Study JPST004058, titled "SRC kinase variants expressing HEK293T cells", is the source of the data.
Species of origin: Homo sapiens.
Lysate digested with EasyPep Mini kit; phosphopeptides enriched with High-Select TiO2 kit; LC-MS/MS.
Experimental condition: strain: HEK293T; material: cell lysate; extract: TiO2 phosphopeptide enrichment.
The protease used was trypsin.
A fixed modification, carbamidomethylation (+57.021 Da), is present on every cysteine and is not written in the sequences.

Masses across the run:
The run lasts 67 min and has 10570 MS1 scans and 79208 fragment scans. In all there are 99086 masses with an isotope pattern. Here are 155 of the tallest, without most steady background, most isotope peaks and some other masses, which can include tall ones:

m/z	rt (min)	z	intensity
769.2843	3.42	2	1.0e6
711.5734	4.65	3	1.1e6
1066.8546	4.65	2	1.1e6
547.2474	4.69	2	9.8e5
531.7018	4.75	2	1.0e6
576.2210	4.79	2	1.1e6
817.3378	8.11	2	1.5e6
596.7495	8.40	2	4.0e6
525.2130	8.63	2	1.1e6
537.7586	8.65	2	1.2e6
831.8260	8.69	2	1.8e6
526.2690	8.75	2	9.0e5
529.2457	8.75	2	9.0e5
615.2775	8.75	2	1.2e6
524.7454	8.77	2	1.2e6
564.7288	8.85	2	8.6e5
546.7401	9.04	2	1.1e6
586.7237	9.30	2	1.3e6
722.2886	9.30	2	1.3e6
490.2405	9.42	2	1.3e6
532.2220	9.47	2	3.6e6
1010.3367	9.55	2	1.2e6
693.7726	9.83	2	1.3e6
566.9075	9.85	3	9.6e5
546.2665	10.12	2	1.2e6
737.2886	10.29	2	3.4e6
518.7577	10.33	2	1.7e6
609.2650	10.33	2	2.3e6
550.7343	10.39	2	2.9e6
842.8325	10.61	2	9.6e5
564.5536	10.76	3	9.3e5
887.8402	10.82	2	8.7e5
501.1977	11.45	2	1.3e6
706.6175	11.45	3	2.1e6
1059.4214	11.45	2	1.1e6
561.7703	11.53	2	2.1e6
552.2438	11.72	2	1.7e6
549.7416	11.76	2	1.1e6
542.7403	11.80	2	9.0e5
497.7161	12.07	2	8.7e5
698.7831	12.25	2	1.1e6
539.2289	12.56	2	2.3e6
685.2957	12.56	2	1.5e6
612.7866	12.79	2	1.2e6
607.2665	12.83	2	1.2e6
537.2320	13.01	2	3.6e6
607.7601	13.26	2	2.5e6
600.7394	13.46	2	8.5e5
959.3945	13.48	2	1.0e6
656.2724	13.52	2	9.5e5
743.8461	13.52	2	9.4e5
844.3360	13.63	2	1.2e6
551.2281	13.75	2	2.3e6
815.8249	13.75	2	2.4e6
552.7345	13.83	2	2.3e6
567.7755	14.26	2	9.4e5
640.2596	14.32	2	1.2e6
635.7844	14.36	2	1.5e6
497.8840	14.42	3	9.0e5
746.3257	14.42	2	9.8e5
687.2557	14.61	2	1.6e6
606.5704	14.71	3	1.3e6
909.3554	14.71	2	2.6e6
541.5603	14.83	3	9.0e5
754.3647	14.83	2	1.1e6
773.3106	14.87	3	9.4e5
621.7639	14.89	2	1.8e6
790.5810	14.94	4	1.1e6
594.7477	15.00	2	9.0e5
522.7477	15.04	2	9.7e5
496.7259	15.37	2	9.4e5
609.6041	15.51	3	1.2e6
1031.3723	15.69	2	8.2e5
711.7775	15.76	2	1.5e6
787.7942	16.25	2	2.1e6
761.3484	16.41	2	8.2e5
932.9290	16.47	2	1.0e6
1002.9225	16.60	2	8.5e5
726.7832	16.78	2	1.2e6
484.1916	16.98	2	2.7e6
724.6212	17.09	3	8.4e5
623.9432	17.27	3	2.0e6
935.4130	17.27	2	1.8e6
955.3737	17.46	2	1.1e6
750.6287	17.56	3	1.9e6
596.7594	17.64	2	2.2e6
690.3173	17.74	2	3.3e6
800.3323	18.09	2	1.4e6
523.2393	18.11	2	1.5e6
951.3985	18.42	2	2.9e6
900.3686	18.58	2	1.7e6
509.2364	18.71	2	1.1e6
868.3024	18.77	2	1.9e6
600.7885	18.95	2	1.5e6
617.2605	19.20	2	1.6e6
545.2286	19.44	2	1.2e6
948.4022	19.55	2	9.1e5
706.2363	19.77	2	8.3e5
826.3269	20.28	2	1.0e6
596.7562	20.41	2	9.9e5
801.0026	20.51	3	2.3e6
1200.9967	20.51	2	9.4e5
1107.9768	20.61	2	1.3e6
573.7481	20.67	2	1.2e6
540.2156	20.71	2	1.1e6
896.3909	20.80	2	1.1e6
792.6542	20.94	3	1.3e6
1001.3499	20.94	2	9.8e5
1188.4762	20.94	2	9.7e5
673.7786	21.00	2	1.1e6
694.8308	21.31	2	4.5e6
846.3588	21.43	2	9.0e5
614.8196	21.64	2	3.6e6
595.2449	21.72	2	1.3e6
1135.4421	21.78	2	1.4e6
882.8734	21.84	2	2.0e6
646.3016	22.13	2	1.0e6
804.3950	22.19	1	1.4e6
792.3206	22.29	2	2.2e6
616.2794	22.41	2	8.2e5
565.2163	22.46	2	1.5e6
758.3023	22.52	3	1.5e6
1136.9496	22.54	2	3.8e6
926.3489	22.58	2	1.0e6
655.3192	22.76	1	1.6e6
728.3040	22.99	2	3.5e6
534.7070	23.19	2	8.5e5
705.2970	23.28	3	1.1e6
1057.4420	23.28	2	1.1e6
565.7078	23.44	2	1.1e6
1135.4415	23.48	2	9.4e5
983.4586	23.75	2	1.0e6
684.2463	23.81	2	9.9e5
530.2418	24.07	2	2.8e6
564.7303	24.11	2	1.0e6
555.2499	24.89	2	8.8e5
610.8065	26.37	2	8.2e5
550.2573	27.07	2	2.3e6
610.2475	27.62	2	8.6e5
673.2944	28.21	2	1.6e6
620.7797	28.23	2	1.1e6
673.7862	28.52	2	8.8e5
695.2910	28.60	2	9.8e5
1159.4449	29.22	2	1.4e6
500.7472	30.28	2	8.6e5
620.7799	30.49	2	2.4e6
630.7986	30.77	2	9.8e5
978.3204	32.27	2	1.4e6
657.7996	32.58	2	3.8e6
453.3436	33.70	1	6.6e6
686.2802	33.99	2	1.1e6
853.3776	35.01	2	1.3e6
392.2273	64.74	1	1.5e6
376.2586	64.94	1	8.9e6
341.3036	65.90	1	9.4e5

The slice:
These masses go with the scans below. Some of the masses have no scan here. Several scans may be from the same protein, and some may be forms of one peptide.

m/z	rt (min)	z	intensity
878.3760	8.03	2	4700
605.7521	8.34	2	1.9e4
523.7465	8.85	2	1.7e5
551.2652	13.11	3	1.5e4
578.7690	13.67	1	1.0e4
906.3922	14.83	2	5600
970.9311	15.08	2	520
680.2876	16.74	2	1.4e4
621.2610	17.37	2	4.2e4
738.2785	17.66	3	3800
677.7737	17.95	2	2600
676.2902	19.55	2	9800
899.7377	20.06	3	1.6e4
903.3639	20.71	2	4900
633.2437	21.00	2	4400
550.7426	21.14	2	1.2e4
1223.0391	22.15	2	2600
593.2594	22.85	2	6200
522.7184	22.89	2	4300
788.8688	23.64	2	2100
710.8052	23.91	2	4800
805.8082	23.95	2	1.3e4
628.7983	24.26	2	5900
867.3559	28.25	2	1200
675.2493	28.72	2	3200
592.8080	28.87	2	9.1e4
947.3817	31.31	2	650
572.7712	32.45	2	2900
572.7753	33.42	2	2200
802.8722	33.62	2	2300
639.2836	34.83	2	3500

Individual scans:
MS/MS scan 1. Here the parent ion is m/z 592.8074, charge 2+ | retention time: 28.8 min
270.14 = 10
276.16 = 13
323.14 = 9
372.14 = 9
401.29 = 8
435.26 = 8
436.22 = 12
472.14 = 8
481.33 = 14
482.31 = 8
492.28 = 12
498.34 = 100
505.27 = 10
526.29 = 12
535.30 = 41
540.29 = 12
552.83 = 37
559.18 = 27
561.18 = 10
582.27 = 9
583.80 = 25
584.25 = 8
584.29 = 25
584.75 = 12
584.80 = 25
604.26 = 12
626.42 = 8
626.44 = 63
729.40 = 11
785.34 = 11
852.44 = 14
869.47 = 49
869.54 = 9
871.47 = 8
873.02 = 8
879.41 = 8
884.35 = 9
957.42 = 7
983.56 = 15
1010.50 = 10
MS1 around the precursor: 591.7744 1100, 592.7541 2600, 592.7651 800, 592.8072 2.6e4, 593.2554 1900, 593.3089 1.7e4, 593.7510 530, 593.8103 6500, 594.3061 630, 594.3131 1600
Assignments: y3+ at 401.29, y4+ at 498.34, y5+ at 626.44, y6+ at 869.47, y8++ at 535.30, b4+ at 559.18, b8+ at 1010.50, y6-NH3+ at 852.44, y8-H2O++ at 526.29, b7-H2O+ at 879.41, prec-H2O++ at 583.80, prec-NH3++ at 584.29, LY(+79.97)KP internal at 582.27, prec-NH3++ iso1 at 584.80
Suggested sequence: DSLY(+79.97)KPILR 0.99
Source protein: Ribosome biogenesis protein BMS1 homolog (BMS1, Q14692)

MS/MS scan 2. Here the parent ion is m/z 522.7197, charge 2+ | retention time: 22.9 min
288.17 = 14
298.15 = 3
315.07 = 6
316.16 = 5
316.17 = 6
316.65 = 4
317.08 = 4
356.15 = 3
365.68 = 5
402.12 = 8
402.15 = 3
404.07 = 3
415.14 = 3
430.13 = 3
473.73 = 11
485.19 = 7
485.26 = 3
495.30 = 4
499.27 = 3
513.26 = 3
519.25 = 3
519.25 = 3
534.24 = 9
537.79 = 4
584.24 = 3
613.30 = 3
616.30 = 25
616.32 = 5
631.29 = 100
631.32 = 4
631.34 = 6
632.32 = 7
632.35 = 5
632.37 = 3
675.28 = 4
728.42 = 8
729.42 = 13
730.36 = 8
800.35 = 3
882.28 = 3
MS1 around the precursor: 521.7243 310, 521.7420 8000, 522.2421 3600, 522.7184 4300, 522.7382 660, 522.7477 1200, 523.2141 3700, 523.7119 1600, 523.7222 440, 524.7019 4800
Assignments: y4+ at 534.24, y5+ at 631.29, y6+ at 730.36, b2+ at 315.07, b3-H3PO4+ at 316.17, b7-H3PO4+ at 800.35, prec-H3PO4++ at 473.73, PEE internal at 356.15, PEEE internal at 485.19
Suggested sequence: S(+79.97)FVPEEEK 0.99
Source protein: PHD finger protein 14 (PHF14, O94880)

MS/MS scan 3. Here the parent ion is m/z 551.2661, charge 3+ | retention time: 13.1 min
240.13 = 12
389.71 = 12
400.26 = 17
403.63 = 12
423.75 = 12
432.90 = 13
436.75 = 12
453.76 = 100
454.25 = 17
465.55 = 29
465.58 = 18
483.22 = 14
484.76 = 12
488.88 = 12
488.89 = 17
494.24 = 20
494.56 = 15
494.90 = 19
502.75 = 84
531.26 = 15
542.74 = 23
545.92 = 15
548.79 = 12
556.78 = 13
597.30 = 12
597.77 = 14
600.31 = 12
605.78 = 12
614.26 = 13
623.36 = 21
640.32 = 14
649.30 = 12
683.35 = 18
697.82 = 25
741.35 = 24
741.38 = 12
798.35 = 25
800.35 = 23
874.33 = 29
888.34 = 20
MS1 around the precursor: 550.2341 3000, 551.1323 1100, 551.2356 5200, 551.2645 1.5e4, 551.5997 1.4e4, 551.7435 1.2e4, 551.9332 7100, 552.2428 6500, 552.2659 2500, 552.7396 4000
Assignments: y3+ at 400.26, y7+ at 798.35, y11++ at 605.78, y12++ at 649.30, y13++ at 697.82, y13+++ at 465.55, y14++ at 741.35, y14+++ at 494.56, y12-H3PO4++ at 600.31, b3-H2O+ at 240.13
Suggested sequence: VASPSQGQVGSSS(+79.97)PKR 0.65 / VASPSQGQVGSS(+79.97)SPKR 0.15 / VASPSQGQVGS(+79.97)SSPKR 0.10
Too few site-determining ions to place the modification firmly.
Source protein: Plakophilin-4 (PKP4, Q99569)

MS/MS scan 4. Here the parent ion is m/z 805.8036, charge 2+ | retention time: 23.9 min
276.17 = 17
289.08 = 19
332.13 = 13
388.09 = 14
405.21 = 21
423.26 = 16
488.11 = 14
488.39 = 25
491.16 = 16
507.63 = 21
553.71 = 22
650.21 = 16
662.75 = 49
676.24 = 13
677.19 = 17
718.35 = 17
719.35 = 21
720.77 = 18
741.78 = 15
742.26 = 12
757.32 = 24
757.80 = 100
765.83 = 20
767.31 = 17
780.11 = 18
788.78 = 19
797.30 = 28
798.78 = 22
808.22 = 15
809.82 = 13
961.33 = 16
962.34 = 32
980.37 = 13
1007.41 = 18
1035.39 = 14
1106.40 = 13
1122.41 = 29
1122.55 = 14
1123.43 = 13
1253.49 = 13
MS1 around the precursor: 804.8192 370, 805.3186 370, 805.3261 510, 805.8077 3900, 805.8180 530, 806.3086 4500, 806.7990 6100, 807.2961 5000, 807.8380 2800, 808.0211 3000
Assignments: y3+ at 423.26, y6+ at 962.34, b2+ at 276.17, b3+ at 405.21, b7-H3PO4+ at 961.33, prec-NH3++ at 797.30
Suggested sequence: KFEDEY(+79.97)S(+79.97)EYLK 0.45 / KFEDEY(+79.97)SEY(+79.97)LK 0.40 / KFEDEYS(+79.97)EY(+79.97)LK 0.10
Too few site-determining ions to place the modification firmly.
Source protein: Peptidyl-prolyl cis-trans isomerase-like 3 (PPIL3, Q9H2H8)

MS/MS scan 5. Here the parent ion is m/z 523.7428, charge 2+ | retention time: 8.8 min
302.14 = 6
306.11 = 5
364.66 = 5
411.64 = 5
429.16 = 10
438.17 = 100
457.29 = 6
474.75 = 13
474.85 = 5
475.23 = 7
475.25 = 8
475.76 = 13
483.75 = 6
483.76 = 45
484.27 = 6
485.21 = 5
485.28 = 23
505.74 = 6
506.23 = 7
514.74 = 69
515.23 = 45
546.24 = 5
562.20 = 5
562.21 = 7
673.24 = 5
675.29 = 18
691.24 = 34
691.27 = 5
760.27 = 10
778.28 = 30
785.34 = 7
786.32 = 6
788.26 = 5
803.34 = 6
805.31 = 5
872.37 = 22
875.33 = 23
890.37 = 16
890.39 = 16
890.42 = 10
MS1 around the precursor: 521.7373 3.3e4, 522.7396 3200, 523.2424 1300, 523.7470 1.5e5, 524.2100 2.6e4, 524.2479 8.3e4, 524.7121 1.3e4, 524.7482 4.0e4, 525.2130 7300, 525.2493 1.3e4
Assignments: y4+ at 562.21, y5+ at 675.29, y6+ at 803.34, y7+ at 890.37, b4+ at 485.28, b5++ at 364.66, b6+ at 785.34, b7+ at 872.37, y3-NH3+ at 302.14, y6-NH3+ at 786.32, a4+ at 457.29, prec-H3PO4++ at 474.75, prec-H2O++ at 514.74, prec-NH3++ at 515.23
Suggested sequence: RSQIY(+79.97)GSR 0.99
Source protein: X-ray repair cross-complementing protein 6 (XRCC6, P12956)

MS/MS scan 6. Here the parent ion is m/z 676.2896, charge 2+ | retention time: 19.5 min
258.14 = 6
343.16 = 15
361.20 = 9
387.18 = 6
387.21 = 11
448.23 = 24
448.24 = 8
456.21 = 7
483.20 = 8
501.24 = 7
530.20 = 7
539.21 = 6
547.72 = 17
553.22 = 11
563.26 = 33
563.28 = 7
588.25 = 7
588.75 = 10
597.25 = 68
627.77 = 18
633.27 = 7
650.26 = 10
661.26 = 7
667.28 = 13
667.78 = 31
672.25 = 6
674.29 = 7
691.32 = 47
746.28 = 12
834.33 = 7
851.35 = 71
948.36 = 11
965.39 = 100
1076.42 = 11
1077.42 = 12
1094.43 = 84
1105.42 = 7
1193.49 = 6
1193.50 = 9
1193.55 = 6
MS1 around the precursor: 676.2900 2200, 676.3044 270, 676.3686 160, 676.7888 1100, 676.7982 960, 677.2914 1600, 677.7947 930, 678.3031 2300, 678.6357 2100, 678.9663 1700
Assignments: y2+ at 361.20, y3+ at 448.23, y4+ at 563.26, y5+ at 691.32, y6+ at 851.35, y7+ at 965.39, y7++ at 483.20, y8+ at 1094.43, y8++ at 547.72, y9+ at 1193.50, y9++ at 597.25, b3+ at 258.14, b4+ at 387.18, b5+ at 501.24, b6+ at 661.26, y5-NH3+ at 674.29, y6-NH3+ at 834.33, y7-NH3+ at 948.36, y8-H2O+ at 1076.42, y8-NH3+ at 1077.42, y8-NH3++ at 539.21, y9-H2O++ at 588.25, y9-NH3++ at 588.75, a6+ at 633.27, prec-H2O++ at 667.28, prec-NH3++ at 667.78, VEN internal at 343.16
Suggested sequence: SAVENCQDSWR 0.99
Source protein: 6-phosphogluconate dehydrogenase, decarboxylating (PGD, P52209)

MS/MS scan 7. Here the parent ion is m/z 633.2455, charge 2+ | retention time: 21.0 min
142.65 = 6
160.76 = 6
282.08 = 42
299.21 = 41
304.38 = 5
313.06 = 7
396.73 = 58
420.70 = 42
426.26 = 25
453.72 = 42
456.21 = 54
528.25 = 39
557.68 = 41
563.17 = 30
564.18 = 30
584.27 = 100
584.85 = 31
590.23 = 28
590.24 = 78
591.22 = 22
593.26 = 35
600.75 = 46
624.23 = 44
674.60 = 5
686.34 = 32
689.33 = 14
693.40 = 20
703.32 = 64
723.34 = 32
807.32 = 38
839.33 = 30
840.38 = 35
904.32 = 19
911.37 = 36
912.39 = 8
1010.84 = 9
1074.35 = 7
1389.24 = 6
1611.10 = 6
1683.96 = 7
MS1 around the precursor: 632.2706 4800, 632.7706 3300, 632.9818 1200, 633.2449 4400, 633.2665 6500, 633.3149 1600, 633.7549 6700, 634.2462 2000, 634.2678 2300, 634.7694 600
Assignments: y4+ at 590.23, y5+ at 703.32, y6+ at 840.38, y6++ at 420.70, y7++ at 456.21, b4+ at 563.17, b4++ at 282.08, b8-NH3+ at 1074.35, prec-H2O++ at 624.23
Suggested sequence: (-17.03)-QY(+79.97)AHIY(+79.97)ATR 0.98
Source protein: DNA polymerase delta subunit 2 (POLD2, P49005)

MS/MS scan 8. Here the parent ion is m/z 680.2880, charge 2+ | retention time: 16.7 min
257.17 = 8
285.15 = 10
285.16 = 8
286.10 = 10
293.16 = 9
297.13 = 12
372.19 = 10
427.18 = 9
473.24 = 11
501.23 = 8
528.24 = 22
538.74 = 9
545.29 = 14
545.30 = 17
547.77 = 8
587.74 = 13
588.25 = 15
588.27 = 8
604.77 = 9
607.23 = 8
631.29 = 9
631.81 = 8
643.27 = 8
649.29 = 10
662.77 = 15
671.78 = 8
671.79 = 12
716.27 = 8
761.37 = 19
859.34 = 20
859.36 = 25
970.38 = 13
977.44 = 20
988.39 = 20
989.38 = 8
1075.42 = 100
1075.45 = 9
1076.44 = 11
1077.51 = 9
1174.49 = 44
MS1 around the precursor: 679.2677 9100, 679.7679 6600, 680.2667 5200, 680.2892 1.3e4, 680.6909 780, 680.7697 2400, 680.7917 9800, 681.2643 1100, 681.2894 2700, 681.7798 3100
Assignments: y4+ at 528.24, y5+ at 643.27, y7+ at 859.34, y8+ at 988.39, y9+ at 1075.42, y10+ at 1174.49, y10++ at 587.74, b3+ at 285.15, b4+ at 372.19, b5+ at 501.23, b6+ at 588.27, y5-H3PO4+ at 545.29, y7-H3PO4+ at 761.37, y8-H2O+ at 970.38, y9-H3PO4+ at 977.44, a5+ at 473.24, prec-H3PO4++ at 631.29, prec-NH3++ at 671.78, y10++ iso1 at 588.25
Suggested sequence: GQVSESEDS(+79.97)ITK 0.60 / GQVSESEDSIT(+79.97)K 0.40
Too few site-determining ions to place the modification firmly.
Source protein: Chromosome-associated kinesin KIF4A (KIF4A, O95239)

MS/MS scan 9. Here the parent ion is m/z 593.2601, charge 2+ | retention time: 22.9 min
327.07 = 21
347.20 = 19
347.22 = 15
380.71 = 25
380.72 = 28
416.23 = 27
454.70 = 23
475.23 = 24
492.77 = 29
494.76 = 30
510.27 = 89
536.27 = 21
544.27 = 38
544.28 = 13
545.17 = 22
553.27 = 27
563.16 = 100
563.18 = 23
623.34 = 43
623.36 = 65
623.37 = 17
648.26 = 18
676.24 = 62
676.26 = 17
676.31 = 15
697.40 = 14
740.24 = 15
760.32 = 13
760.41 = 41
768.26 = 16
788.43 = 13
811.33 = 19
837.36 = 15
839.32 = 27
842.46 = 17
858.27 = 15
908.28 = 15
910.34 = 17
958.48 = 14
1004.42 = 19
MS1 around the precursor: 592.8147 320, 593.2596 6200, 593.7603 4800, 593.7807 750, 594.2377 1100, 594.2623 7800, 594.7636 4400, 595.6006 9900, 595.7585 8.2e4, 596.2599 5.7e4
Compared with scan 7, the neutral mass is about 79.97 Da lighter. Recurring here: that scan's b4+. Shifted by that mass, divided by the ion's charge: scan 7's y4+ to 510.27, y5+ to 623.36, y6+ to 760.41, y6++ to 380.71, y7++ to 416.23.
Assignments: y3+ at 347.20, y4+ at 510.27, y5+ at 623.36, y6+ at 760.41, y6++ at 380.71, y7++ at 416.23, b4+ at 563.16, b5+ at 676.24, b6+ at 839.32, b7+ at 910.34, a2+ at 327.07, a5+ at 648.26, prec-H3PO4++ at 544.27
Suggested sequence: (-17.03)-QY(+79.97)AHIYATR 0.99
Source protein: DNA polymerase delta subunit 2 (POLD2, P49005)

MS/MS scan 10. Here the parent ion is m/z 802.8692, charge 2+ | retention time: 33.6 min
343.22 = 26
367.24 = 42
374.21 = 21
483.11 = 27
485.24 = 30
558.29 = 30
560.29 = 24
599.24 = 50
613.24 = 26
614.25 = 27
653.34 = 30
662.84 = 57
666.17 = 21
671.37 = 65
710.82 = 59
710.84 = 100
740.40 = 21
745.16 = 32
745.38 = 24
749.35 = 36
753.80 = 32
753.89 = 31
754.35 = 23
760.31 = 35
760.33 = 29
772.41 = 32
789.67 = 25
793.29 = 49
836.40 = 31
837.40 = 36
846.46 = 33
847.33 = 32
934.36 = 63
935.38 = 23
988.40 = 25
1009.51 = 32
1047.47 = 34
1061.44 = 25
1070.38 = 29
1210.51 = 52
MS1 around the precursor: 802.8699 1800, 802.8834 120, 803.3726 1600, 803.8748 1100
Assignments: y6+ at 760.31, y7+ at 847.33, y8+ at 934.36, y10+ at 1210.51, y12++ at 710.82, y13++ at 754.35, b5+ at 558.29, b6+ at 671.37, y7-H3PO4+ at 749.35, y8-H3PO4+ at 836.40, b7-H2O+ at 740.40, prec-H3PO4++ at 753.89, PIY internal at 374.21
Suggested sequence: PSPIYISSYSS(+79.97)PAR 0.55 / PSPIYISSY(+79.97)SSPAR 0.30 / PSPIYISSYS(+79.97)SPAR 0.10
Too few site-determining ions to place the modification firmly.
Source protein: Plakophilin-4 (PKP4, Q99569)

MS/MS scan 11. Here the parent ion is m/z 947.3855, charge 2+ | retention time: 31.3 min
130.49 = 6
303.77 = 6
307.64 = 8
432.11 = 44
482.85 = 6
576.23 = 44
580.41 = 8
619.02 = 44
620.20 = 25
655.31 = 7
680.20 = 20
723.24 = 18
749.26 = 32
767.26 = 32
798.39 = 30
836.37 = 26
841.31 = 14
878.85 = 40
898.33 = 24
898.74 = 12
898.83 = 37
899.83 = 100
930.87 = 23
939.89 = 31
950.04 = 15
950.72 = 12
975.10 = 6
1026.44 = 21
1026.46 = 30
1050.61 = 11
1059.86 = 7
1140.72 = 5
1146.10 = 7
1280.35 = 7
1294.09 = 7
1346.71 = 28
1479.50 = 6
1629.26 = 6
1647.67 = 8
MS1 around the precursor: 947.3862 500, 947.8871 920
Assignments: y8+ at 1026.44, b3+ at 432.11, b5+ at 620.20, b6+ at 767.26, b6-H2O+ at 749.26
Suggested sequence: TY(+79.97)STSFTPMY(+79.97)HAVTK 0.55 / TY(+79.97)STSFTPMYHAVT(+79.97)K 0.10 / T(+79.97)YSTSFTPMY(+79.97)HAVTK 0.10
Too few site-determining ions to place the modification firmly.
Source protein: Glutathione reductase, mitochondrial (GSR, P00390), if the peptide is right

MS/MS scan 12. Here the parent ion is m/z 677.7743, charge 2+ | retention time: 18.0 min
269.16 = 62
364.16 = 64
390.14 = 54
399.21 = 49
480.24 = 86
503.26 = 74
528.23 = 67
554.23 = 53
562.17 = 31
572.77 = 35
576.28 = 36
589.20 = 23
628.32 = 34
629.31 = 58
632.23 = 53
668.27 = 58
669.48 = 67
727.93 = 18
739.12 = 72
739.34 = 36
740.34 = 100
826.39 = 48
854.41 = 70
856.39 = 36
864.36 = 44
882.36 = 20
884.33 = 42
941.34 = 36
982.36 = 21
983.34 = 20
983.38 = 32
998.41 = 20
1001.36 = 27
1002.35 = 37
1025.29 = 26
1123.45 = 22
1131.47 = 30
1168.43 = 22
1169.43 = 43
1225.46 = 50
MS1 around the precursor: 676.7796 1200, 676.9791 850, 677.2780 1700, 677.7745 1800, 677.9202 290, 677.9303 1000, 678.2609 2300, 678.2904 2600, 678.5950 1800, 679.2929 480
Assignments: y5+ at 576.28, y6+ at 739.34, y7+ at 982.36, y9+ at 1168.43
Suggested sequence: SVEGY(+79.97)YQESGR 0.80 / SVEGYY(+79.97)QESGR 0.10
Too few site-determining ions to place the modification firmly.
Source protein: RecQ-like DNA helicase BLM (BLM, P54132)

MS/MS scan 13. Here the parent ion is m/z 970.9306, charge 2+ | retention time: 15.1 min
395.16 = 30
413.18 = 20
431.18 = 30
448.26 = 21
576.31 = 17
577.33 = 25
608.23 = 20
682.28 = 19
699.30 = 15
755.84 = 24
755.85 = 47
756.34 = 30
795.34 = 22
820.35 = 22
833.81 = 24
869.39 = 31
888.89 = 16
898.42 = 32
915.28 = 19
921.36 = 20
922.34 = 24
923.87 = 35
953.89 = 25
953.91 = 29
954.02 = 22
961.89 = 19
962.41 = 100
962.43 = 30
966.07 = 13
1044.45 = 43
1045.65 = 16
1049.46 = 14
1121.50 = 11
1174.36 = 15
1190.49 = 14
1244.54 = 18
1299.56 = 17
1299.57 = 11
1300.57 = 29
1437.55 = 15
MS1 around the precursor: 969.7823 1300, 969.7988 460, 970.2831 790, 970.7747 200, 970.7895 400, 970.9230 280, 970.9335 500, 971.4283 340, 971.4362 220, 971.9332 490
Assignments: y4+ at 448.26, y5+ at 576.31, y8+ at 1044.45, y11+ at 1299.57, y13++ at 755.84, b4+ at 431.18, b7+ at 699.30, b4-H2O+ at 413.18, b7-NH3+ at 682.28, prec-NH3++ at 962.41, y13++ iso1 at 756.34
Suggested sequence: QTSNPNGPTPQY(+79.97)QTTAR 0.85
Source protein: Plakophilin-4 (PKP4, Q99569)

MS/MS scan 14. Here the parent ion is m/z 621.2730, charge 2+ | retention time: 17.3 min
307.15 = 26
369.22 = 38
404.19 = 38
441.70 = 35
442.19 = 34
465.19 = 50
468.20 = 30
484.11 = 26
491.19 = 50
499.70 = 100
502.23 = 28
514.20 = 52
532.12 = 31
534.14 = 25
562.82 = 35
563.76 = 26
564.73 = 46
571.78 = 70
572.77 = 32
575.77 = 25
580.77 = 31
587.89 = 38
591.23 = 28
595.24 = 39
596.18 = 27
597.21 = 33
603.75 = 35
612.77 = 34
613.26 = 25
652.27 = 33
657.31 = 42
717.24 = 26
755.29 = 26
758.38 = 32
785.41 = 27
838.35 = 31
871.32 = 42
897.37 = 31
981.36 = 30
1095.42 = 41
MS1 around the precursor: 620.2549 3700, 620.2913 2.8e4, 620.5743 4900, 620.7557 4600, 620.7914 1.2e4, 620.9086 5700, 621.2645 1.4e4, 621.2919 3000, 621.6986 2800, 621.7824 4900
Assignments: y2+ at 307.15, y3+ at 404.19, y8++ at 514.20, y9++ at 564.73, b7+ at 838.35, b8++ at 468.20, b9+ at 1095.42, prec-NH3++ at 612.77
Suggested sequence: LTY(+79.97)HGVSPCK 0.90
Source protein: E3 ubiquitin-protein ligase RNF14 (RNF14, Q9UBS8)

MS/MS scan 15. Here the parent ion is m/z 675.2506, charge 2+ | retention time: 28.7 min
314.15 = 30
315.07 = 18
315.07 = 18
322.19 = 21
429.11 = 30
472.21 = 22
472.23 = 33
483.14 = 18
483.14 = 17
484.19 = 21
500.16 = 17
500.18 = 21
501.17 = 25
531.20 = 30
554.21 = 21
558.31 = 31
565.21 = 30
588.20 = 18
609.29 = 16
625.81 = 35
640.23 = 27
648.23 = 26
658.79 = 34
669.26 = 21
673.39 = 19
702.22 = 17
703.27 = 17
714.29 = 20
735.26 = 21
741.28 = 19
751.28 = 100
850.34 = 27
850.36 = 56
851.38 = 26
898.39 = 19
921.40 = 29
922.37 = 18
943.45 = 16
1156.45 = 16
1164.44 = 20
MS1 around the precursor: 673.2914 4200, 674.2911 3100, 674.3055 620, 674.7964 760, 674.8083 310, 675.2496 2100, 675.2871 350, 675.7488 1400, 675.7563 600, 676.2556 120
Assignments: y2+ at 322.19, y3+ at 565.21, y5+ at 751.28, y6+ at 850.34, y7+ at 921.40, b3+ at 429.11, b4+ at 500.16, b4-NH3+ at 483.14
Suggested sequence: ANY(+79.97)AVDAY(+79.97)FR 0.99
Source protein: SWI/SNF-related matrix-associated actin-dependent regulator of chromatin subfamily A member 5 (SMARCA5, O60264) (or a close relative)

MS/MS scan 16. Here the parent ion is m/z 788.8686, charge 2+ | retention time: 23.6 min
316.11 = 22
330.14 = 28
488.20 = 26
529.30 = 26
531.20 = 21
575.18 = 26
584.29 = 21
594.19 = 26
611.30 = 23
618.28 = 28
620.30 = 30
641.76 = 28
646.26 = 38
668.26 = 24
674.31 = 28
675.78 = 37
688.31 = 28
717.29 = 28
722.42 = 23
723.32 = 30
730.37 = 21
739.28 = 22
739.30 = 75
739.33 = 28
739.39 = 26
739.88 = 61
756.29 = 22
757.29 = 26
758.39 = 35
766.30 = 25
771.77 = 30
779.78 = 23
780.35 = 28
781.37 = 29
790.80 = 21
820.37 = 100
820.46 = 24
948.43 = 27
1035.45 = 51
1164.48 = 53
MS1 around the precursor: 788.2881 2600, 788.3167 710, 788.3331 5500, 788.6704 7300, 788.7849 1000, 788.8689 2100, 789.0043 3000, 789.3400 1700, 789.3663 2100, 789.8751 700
Assignments: y6+ at 723.32, y7+ at 820.37, y9+ at 948.43, y10+ at 1035.45, y11+ at 1164.48, y13++ at 675.78, b6-H2O+ at 611.30, prec-H3PO4++ at 739.88, prec-NH3++ at 780.35
Suggested sequence: ILGEESGAPSPS(+79.97)PQK 0.55 / ILGEESGAPS(+79.97)PSPQK 0.35
Too few site-determining ions to place the modification firmly.
Source protein: Serine/threonine-protein kinase TAO2 (TAOK2, Q9UL54)

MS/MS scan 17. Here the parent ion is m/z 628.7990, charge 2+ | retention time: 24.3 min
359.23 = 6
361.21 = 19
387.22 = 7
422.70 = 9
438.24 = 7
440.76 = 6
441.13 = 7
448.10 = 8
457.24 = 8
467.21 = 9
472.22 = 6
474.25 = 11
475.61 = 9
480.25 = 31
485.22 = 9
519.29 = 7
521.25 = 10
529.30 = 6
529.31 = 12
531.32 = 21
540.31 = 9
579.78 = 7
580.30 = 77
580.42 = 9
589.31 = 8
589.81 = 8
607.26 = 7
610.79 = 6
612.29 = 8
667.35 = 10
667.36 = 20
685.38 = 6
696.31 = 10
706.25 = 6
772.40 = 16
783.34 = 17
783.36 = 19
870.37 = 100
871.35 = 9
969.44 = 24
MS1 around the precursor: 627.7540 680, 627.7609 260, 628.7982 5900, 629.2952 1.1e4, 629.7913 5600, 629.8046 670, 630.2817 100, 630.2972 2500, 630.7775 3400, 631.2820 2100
Assignments: y3+ at 361.21, y5+ at 529.31, y6+ at 696.31, y7+ at 783.34, y8+ at 870.37, y9+ at 969.44, y9++ at 485.22, b4+ at 387.22, b5+ at 474.25, y8-H3PO4+ at 772.40, a4+ at 359.23, VSSS(+79.97) internal at 441.13
Suggested sequence: SSLVSSS(+79.97)PASVR 0.95
Source protein: Lebercilin (LCA5, Q86VQ0)

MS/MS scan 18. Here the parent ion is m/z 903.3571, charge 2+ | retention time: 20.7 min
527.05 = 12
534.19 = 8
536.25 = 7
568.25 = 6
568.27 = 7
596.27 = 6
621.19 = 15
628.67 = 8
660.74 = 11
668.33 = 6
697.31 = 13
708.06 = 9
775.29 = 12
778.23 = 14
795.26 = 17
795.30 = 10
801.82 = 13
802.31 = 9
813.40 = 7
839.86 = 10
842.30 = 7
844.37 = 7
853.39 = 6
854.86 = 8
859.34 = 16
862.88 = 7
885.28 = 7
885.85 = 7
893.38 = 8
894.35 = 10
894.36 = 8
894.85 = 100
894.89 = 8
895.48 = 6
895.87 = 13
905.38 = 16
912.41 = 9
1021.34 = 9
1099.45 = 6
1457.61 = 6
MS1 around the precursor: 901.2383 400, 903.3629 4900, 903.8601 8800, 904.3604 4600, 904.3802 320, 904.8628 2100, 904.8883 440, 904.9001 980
Assignments: y5+ at 621.19, y7+ at 795.26, b6+ at 697.31, b9+ at 912.41, b15++ at 801.82, y7-NH3+ at 778.23, prec-H2O++ at 894.36, prec-NH3++ at 894.85
Suggested sequence: TNWTGHGGTVSSSSY(+79.97)NA 0.45
Source protein: 6-phosphogluconate dehydrogenase, decarboxylating (PGD, P52209), if the peptide is right

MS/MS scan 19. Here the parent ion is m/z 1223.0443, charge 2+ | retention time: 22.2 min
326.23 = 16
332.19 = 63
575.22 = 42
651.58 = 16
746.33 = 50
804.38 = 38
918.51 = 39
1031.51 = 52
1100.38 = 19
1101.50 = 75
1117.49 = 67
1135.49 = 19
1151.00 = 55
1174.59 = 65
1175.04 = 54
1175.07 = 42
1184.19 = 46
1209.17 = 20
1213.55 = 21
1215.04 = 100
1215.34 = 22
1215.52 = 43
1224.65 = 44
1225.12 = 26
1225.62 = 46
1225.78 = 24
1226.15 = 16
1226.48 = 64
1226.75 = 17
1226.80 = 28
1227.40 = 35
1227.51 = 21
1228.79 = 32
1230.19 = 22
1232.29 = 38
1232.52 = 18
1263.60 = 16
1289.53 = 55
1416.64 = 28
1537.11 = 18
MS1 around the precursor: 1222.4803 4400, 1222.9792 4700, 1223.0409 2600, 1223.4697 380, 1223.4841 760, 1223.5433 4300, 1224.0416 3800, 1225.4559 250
Assignments: y3+ at 332.19, y4+ at 575.22, y11+ at 1213.55, b11+ at 1117.49, b12+ at 1232.52, b13+ at 1289.53
Suggested sequence: NSSYVHGGLDSN(+0.98)GKPADAVY(+79.97)GQK 0.45 / N(+0.98)SSYVHGGLDSNGKPADAVY(+79.97)GQK 0.10
Source protein: Ras GTPase-activating protein-binding protein 1 (G3BP1, Q13283), if the peptide is right

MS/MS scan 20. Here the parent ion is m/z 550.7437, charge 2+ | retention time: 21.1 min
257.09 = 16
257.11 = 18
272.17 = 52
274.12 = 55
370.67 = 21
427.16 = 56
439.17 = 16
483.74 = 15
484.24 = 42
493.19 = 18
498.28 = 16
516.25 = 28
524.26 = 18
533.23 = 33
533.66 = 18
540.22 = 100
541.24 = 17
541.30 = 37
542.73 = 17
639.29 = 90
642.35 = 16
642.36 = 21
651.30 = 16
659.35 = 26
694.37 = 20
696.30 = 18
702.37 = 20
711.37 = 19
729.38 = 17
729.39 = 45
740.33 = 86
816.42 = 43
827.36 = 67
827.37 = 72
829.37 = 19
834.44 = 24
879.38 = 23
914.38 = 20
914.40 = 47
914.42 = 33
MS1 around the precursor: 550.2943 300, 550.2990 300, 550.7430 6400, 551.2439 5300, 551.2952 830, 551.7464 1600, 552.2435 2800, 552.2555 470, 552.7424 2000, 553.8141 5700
Assignments: y2+ at 272.17, y3+ at 439.17, y4+ at 540.22, y5+ at 639.29, y6+ at 740.33, y6++ at 370.67, y7+ at 827.36, y8+ at 914.40, b2+ at 274.12, y5-H3PO4+ at 541.30, y6-H3PO4+ at 642.35, y7-H3PO4+ at 729.39, y8-H3PO4+ at 816.42
Suggested sequence: WSSTVTS(+79.97)PR 0.99
Source protein: Serine/threonine-protein kinase VRK3 (VRK3, Q8IV63)

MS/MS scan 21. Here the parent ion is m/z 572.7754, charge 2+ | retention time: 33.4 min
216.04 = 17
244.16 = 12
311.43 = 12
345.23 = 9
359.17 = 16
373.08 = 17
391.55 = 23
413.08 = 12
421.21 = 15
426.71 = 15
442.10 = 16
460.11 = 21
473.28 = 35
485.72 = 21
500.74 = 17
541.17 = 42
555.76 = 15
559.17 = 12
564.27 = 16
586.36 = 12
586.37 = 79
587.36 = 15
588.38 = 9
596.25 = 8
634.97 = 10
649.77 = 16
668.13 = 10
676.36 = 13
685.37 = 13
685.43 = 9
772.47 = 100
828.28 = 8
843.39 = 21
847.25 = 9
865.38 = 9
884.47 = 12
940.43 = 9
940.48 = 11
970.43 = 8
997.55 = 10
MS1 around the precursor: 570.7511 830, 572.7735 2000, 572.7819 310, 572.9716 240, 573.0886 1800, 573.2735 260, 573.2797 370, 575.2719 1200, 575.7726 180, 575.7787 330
Assignments: y3+ at 345.23, y4+ at 473.28, y5+ at 586.37, y6+ at 685.43, y7+ at 772.47, b2+ at 373.08, b3+ at 460.11, b4+ at 559.17, b8+ at 970.43, y8-NH3+ at 884.47, b3-H2O+ at 442.10, b4-H2O+ at 541.17
Suggested sequence: Y(+79.97)ESVLQLGR 0.99
Source protein: Arfaptin-2 (ARFIP2, P53365)

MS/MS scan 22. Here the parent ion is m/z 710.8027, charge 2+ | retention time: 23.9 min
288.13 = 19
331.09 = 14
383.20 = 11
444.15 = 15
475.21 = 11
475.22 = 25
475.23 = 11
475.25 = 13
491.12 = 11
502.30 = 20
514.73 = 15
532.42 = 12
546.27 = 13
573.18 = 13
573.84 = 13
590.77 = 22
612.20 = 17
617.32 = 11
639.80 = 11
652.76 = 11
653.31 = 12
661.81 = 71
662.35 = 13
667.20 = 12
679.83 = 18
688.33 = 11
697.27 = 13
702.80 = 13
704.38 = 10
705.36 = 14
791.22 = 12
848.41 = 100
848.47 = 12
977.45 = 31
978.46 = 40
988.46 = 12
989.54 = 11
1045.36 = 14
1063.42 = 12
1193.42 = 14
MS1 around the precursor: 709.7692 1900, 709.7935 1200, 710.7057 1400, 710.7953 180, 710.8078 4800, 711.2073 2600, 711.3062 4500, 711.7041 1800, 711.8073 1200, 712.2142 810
Assignments: y4+ at 502.30, y5+ at 617.32, y8+ at 848.41, y9+ at 977.45, b3+ at 444.15, b4-H3PO4+ at 475.22, b5-H2O+ at 612.20, b10-H3PO4+ at 1063.42, prec-H3PO4++ at 661.81
Suggested sequence: S(+79.97)YLEGSSDNQLK 0.75 / SY(+79.97)LEGSSDNQLK 0.15
Too few site-determining ions to place the modification firmly.
Source protein: Probable ATP-dependent RNA helicase DDX20 (DDX20, Q9UHI6)

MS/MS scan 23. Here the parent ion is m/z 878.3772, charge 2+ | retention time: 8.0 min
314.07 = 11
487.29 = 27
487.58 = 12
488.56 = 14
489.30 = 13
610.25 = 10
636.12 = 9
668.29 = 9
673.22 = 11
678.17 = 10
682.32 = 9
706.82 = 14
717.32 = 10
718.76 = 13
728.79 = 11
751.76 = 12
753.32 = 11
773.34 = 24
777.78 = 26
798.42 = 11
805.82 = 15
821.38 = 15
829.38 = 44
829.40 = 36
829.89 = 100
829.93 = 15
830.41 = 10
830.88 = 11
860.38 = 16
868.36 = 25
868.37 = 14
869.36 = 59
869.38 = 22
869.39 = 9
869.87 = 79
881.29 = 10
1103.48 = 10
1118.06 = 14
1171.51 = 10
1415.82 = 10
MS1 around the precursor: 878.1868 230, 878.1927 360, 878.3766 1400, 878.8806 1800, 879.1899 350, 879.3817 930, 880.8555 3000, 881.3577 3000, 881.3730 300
Assignments: y5+ at 487.29, b7+ at 773.34, y8-H3PO4+ at 798.42, y15-NH3++ at 805.82, b6-H2O+ at 668.29, prec-H3PO4++ at 829.38, prec-H2O++ at 869.36, prec-NH3++ at 869.87
Suggested sequence: KPEEDSSSNQS(+79.97)PAATK 0.45 / KPEEDSSS(+79.97)NQSPAATK 0.10
Too few site-determining ions to place the modification firmly.
Source protein: Reticulon-1 (RTN1, Q16799), if the peptide is right

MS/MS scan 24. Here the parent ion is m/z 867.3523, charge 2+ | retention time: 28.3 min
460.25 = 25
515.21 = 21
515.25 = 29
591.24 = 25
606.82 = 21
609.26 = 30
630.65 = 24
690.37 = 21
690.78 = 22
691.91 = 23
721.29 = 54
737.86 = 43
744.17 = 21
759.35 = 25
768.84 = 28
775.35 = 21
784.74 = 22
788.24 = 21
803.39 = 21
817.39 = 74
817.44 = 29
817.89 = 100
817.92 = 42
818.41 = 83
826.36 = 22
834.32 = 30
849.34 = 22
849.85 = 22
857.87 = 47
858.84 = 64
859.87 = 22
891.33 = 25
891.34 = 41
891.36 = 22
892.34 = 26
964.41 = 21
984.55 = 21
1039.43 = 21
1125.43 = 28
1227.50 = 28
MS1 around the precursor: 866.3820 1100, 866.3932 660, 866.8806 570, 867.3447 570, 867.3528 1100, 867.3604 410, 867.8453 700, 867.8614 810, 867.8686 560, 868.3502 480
Assignments: y6+ at 834.32, y7+ at 891.34, y9+ at 1125.43, y12++ at 721.29, b5+ at 609.26, b5-H2O+ at 591.24, prec-NH3++ at 858.84
Suggested sequence: YESQTSFGSMY(+79.97)PTR 0.75 / YESQTSFGSMYPT(+79.97)R 0.10
Too few site-determining ions to place the modification firmly.
Source protein: CXXC-type zinc finger protein 1 (CXXC1, Q9P0U4)

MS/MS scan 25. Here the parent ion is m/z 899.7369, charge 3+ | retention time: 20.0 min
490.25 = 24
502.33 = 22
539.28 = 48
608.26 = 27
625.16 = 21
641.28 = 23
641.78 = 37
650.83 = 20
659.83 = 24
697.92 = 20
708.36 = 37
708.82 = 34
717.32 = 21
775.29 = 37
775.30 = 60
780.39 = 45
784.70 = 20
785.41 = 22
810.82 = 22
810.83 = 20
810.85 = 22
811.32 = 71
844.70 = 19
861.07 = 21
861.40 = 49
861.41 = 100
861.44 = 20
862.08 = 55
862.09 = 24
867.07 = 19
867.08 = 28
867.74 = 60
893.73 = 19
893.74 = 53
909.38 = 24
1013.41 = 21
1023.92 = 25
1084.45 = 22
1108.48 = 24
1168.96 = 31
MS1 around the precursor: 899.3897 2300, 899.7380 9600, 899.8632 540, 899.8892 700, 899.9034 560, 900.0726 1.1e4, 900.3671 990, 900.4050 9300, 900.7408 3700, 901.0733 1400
Assignments: y10++ at 641.28, b14++ at 708.82, b14-H3PO4++ at 659.83, prec-H3PO4+++ at 867.07, prec-H2O+++ at 893.73
Suggested sequence: FAPS(+79.97)PATAQLAGHSMDYSQEMHLK 0.25 / FAPSPATAQLAGHS(+79.97)MDYSQEMHLK 0.15 / FAPSPATAQLAGHSMDYS(+79.97)QEMHLK 0.10 / FAPSPATAQLAGHSMDY(+79.97)SQEMHLK 0.05
Too few site-determining ions to place the modification firmly.
Source protein: Protein FAM184A (FAM184A, Q8NB25), if the peptide is right

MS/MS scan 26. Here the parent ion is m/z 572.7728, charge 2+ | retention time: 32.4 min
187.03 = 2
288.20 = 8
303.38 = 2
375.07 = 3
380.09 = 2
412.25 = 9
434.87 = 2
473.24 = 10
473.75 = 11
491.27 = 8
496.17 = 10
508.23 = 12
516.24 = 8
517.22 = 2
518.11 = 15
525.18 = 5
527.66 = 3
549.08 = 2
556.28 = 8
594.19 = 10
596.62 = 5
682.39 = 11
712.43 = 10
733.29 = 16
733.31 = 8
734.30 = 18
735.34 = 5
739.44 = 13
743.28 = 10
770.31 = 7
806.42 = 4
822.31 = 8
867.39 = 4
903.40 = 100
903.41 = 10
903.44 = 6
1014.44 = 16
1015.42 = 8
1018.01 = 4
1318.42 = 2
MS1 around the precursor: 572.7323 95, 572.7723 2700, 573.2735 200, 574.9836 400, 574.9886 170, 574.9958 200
Assignments: y2+ at 288.20, y5+ at 733.29, y7+ at 903.40, y8++ at 516.24, b4+ at 412.25, b6+ at 770.31, y4-NH3+ at 473.24, y8-NH3+ at 1014.44
Suggested sequence: LQGLY(+79.97)DSLR 0.75
Source protein: E3 ubiquitin-protein ligase CCNB1IP1 (CCNB1IP1, Q9NPC3), if the peptide is right

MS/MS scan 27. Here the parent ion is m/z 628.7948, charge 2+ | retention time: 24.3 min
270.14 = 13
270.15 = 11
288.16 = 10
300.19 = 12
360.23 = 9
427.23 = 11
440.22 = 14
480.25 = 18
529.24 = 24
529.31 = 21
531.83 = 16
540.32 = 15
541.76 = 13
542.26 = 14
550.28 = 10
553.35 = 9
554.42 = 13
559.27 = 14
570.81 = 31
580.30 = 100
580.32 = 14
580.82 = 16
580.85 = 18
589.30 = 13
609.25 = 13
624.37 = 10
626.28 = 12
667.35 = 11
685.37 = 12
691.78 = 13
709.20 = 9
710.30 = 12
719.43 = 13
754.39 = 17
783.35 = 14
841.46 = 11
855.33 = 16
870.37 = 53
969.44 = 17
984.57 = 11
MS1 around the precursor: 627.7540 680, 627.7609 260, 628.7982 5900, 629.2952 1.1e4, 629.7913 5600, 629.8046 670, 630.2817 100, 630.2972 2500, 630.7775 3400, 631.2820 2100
Same precursor as scan 17 and at about the same time. Shared peaks include that scan's y5+, y7+, y8+ and y9+.
Assignments: y5+ at 529.31, y7+ at 783.35, y8+ at 870.37, y9+ at 969.44, y10++ at 541.76, b3+ at 288.16, y7-H3PO4+ at 685.37, b3-H2O+ at 270.15, SLV internal at 300.19, y10++ iso1 at 542.26
Suggested sequence: SSLVSSS(+79.97)PASVR 0.70 / SSLVSS(+79.97)SPASVR 0.20
Too few site-determining ions to place the modification firmly.
Source protein: Lebercilin (LCA5, Q86VQ0)

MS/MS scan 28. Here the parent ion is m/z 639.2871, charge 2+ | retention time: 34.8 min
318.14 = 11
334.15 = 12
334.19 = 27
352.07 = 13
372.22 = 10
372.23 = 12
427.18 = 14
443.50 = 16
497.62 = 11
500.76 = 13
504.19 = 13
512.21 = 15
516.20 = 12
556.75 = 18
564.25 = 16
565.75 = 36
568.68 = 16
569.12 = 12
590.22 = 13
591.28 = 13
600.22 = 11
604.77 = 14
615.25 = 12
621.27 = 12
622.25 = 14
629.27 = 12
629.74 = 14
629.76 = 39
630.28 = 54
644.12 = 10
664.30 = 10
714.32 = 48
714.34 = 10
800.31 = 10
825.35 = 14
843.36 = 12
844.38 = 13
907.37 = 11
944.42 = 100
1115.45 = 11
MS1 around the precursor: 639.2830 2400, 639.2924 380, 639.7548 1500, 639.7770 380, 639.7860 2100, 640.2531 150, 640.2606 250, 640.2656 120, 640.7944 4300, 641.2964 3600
Assignments: y4+ at 372.22, y5+ at 615.25, y6+ at 714.32, y7+ at 843.36, y8+ at 944.42, y9++ at 565.75, b2+ at 334.15, b4+ at 564.25, y7-H2O+ at 825.35, y9-H2O++ at 556.75, prec-H2O++ at 630.28
Suggested sequence: FWTEVY(+79.97)PGAK 0.99
Source protein: Ribosome biogenesis protein BMS1 homolog (BMS1, Q14692)

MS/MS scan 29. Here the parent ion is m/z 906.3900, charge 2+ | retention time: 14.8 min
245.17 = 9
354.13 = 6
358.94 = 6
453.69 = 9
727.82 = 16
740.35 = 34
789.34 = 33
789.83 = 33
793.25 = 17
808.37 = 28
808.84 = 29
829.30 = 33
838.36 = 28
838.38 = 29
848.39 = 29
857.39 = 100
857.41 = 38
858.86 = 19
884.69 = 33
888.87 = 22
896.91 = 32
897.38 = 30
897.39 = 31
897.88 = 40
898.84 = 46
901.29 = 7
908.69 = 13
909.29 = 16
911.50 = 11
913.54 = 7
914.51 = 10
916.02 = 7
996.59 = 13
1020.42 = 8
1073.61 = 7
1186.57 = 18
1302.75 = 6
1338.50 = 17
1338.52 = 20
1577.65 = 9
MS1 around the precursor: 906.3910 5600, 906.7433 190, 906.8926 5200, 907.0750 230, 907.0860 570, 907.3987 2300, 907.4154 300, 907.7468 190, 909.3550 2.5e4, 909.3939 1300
Assignments: y12+ at 1186.57, y15+ at 1577.65, y15++ at 789.34, b13+ at 1338.52, y15-H3PO4++ at 740.35, prec-H3PO4++ at 857.41, prec-H2O++ at 897.39, prec-NH3++ at 897.88
Suggested sequence: HPSHS(+79.97)TTPSGPGDEVAR 0.30 / HPS(+79.97)HSTTPSGPGDEVAR 0.25
Too few site-determining ions to place the modification firmly.
Source protein: Arfaptin-2 (ARFIP2, P53365), if the peptide is right

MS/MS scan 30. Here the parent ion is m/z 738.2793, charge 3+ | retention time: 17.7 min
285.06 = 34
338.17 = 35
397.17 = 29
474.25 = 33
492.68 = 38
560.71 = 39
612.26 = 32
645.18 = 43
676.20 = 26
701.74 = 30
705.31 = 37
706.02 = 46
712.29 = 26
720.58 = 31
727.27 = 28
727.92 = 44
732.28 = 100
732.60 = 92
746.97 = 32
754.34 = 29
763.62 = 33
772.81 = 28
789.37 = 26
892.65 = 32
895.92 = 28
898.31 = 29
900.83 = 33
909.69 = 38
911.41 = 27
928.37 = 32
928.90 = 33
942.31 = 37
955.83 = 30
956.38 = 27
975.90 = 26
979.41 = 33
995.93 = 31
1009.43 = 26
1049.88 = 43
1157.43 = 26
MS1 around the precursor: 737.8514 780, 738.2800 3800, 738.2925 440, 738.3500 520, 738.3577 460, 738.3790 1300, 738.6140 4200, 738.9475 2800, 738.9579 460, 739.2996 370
Assignments: y6+ at 754.34, y14++ at 928.37, y15++ at 1049.88, prec-H2O+++ at 732.28, prec-NH3+++ at 732.60
Suggested sequence: NY(+79.97)EY(+79.97)CRLDGQTPHDER 0.60
Source protein: SWI/SNF-related matrix-associated actin-dependent regulator of chromatin subfamily A member 5 (SMARCA5, O60264), if the peptide is right

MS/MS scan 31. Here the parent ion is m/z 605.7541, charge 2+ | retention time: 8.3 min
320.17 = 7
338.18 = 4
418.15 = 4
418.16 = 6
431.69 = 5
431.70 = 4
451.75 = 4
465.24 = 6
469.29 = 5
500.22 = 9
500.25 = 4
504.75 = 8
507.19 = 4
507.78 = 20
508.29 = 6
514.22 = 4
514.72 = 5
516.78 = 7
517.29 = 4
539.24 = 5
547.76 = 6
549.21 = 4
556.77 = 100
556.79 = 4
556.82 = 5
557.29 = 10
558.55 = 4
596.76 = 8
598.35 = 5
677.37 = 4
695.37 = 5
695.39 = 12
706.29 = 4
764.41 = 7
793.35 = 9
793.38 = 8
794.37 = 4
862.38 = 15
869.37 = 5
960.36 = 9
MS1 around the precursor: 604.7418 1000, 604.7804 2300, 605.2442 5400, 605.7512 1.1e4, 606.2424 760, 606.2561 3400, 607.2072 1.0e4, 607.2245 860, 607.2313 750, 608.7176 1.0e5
Assignments: y6+ at 793.35, y7+ at 960.36, y8++ at 549.21, b3+ at 418.15, y4-H3PO4+ at 469.29, y6-H3PO4+ at 695.39, y7-H3PO4+ at 862.38, y7-H3PO4++ at 431.70, y8-H3PO4++ at 500.22, b3-H3PO4+ at 320.17, b7-H3PO4+ at 869.37, prec-H3PO4++ at 556.77, prec-H2O++ at 596.76
Suggested sequence: LHS(+79.97)PERS(+79.97)PK 0.99
Source protein: Lebercilin (LCA5, Q86VQ0)

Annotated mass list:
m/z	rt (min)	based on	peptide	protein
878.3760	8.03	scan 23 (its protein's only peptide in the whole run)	KPEEDSSSNQS(+79.97)PAATK (only a guess)	RTN1, if the peptide is right (rests on one peptide)
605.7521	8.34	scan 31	LHS(+79.97)PERS(+79.97)PK	LCA5
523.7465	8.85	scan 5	RSQIY(+79.97)GSR	XRCC6
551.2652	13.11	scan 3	VASPSQGQVGSSS(+79.97)PKR (site uncertain)	PKP4
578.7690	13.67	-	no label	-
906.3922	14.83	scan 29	HPSHS(+79.97)TTPSGPGDEVAR (only a guess)	ARFIP2, if the peptide is right
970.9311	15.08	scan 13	QTSNPNGPTPQY(+79.97)QTTAR	PKP4
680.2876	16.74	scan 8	GQVSESEDS(+79.97)ITK (site uncertain)	KIF4A
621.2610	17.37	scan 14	LTY(+79.97)HGVSPCK	RNF14
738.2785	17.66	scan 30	NY(+79.97)EY(+79.97)CRLDGQTPHDER (uncertain)	SMARCA5, if the peptide is right
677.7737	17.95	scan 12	SVEGY(+79.97)YQESGR (site uncertain)	BLM
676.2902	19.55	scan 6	SAVENCQDSWR	PGD
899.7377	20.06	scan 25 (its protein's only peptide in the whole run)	FAPS(+79.97)PATAQLAGHSMDYSQEMHLK (only a guess)	FAM184A, if the peptide is right (rests on one peptide)
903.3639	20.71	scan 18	TNWTGHGGTVSSSSY(+79.97)NA (only a guess)	PGD, if the peptide is right
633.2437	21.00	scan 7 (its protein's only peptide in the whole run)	(-17.03)-QY(+79.97)AHIY(+79.97)ATR	POLD2 (rests on one peptide)
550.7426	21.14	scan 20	WSSTVTS(+79.97)PR	VRK3
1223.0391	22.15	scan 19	NSSYVHGGLDSN(+0.98)GKPADAVY(+79.97)GQK (only a guess)	G3BP1, if the peptide is right
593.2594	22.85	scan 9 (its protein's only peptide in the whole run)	(-17.03)-QY(+79.97)AHIYATR	POLD2 (rests on one peptide)
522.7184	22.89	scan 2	S(+79.97)FVPEEEK	PHF14
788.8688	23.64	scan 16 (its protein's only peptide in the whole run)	ILGEESGAPSPS(+79.97)PQK (site uncertain)	TAOK2 (rests on one peptide)
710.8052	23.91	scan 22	S(+79.97)YLEGSSDNQLK (site uncertain)	DDX20
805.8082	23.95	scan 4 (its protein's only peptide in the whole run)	KFEDEY(+79.97)S(+79.97)EYLK (site uncertain)	PPIL3 (rests on one peptide)
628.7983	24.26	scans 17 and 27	SSLVSSS(+79.97)PASVR	LCA5
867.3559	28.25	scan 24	YESQTSFGSMY(+79.97)PTR (site uncertain)	CXXC1
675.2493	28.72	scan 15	ANY(+79.97)AVDAY(+79.97)FR	SMARCA5 (or a close relative)
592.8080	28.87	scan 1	DSLY(+79.97)KPILR	BMS1
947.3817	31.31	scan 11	TY(+79.97)STSFTPMY(+79.97)HAVTK (uncertain)	GSR, if the peptide is right
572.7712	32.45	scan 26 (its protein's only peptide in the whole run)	LQGLY(+79.97)DSLR (uncertain)	CCNB1IP1, if the peptide is right (rests on one peptide)
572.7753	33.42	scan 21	Y(+79.97)ESVLQLGR	ARFIP2
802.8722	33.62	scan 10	PSPIYISSYSS(+79.97)PAR (site uncertain)	PKP4
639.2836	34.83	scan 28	FWTEVY(+79.97)PGAK	BMS1

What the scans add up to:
- Scans 1 and 28: 2 peptides of Ribosome biogenesis protein BMS1 homolog (BMS1, Q14692). These scans cover residues 206-215 and 1148-1156 of its 1282 residues.
- Scans 3, 10 and 13: 3 peptides of Plakophilin-4 (PKP4, Q99569). These scans cover residues 295-311, 325-340 and 1090-1103 of its 1192 residues.
- Scans 17, 27 and 31: 2 peptides of Lebercilin (LCA5, Q86VQ0). These scans cover residues 36-47 and 499-507 of its 697 residues.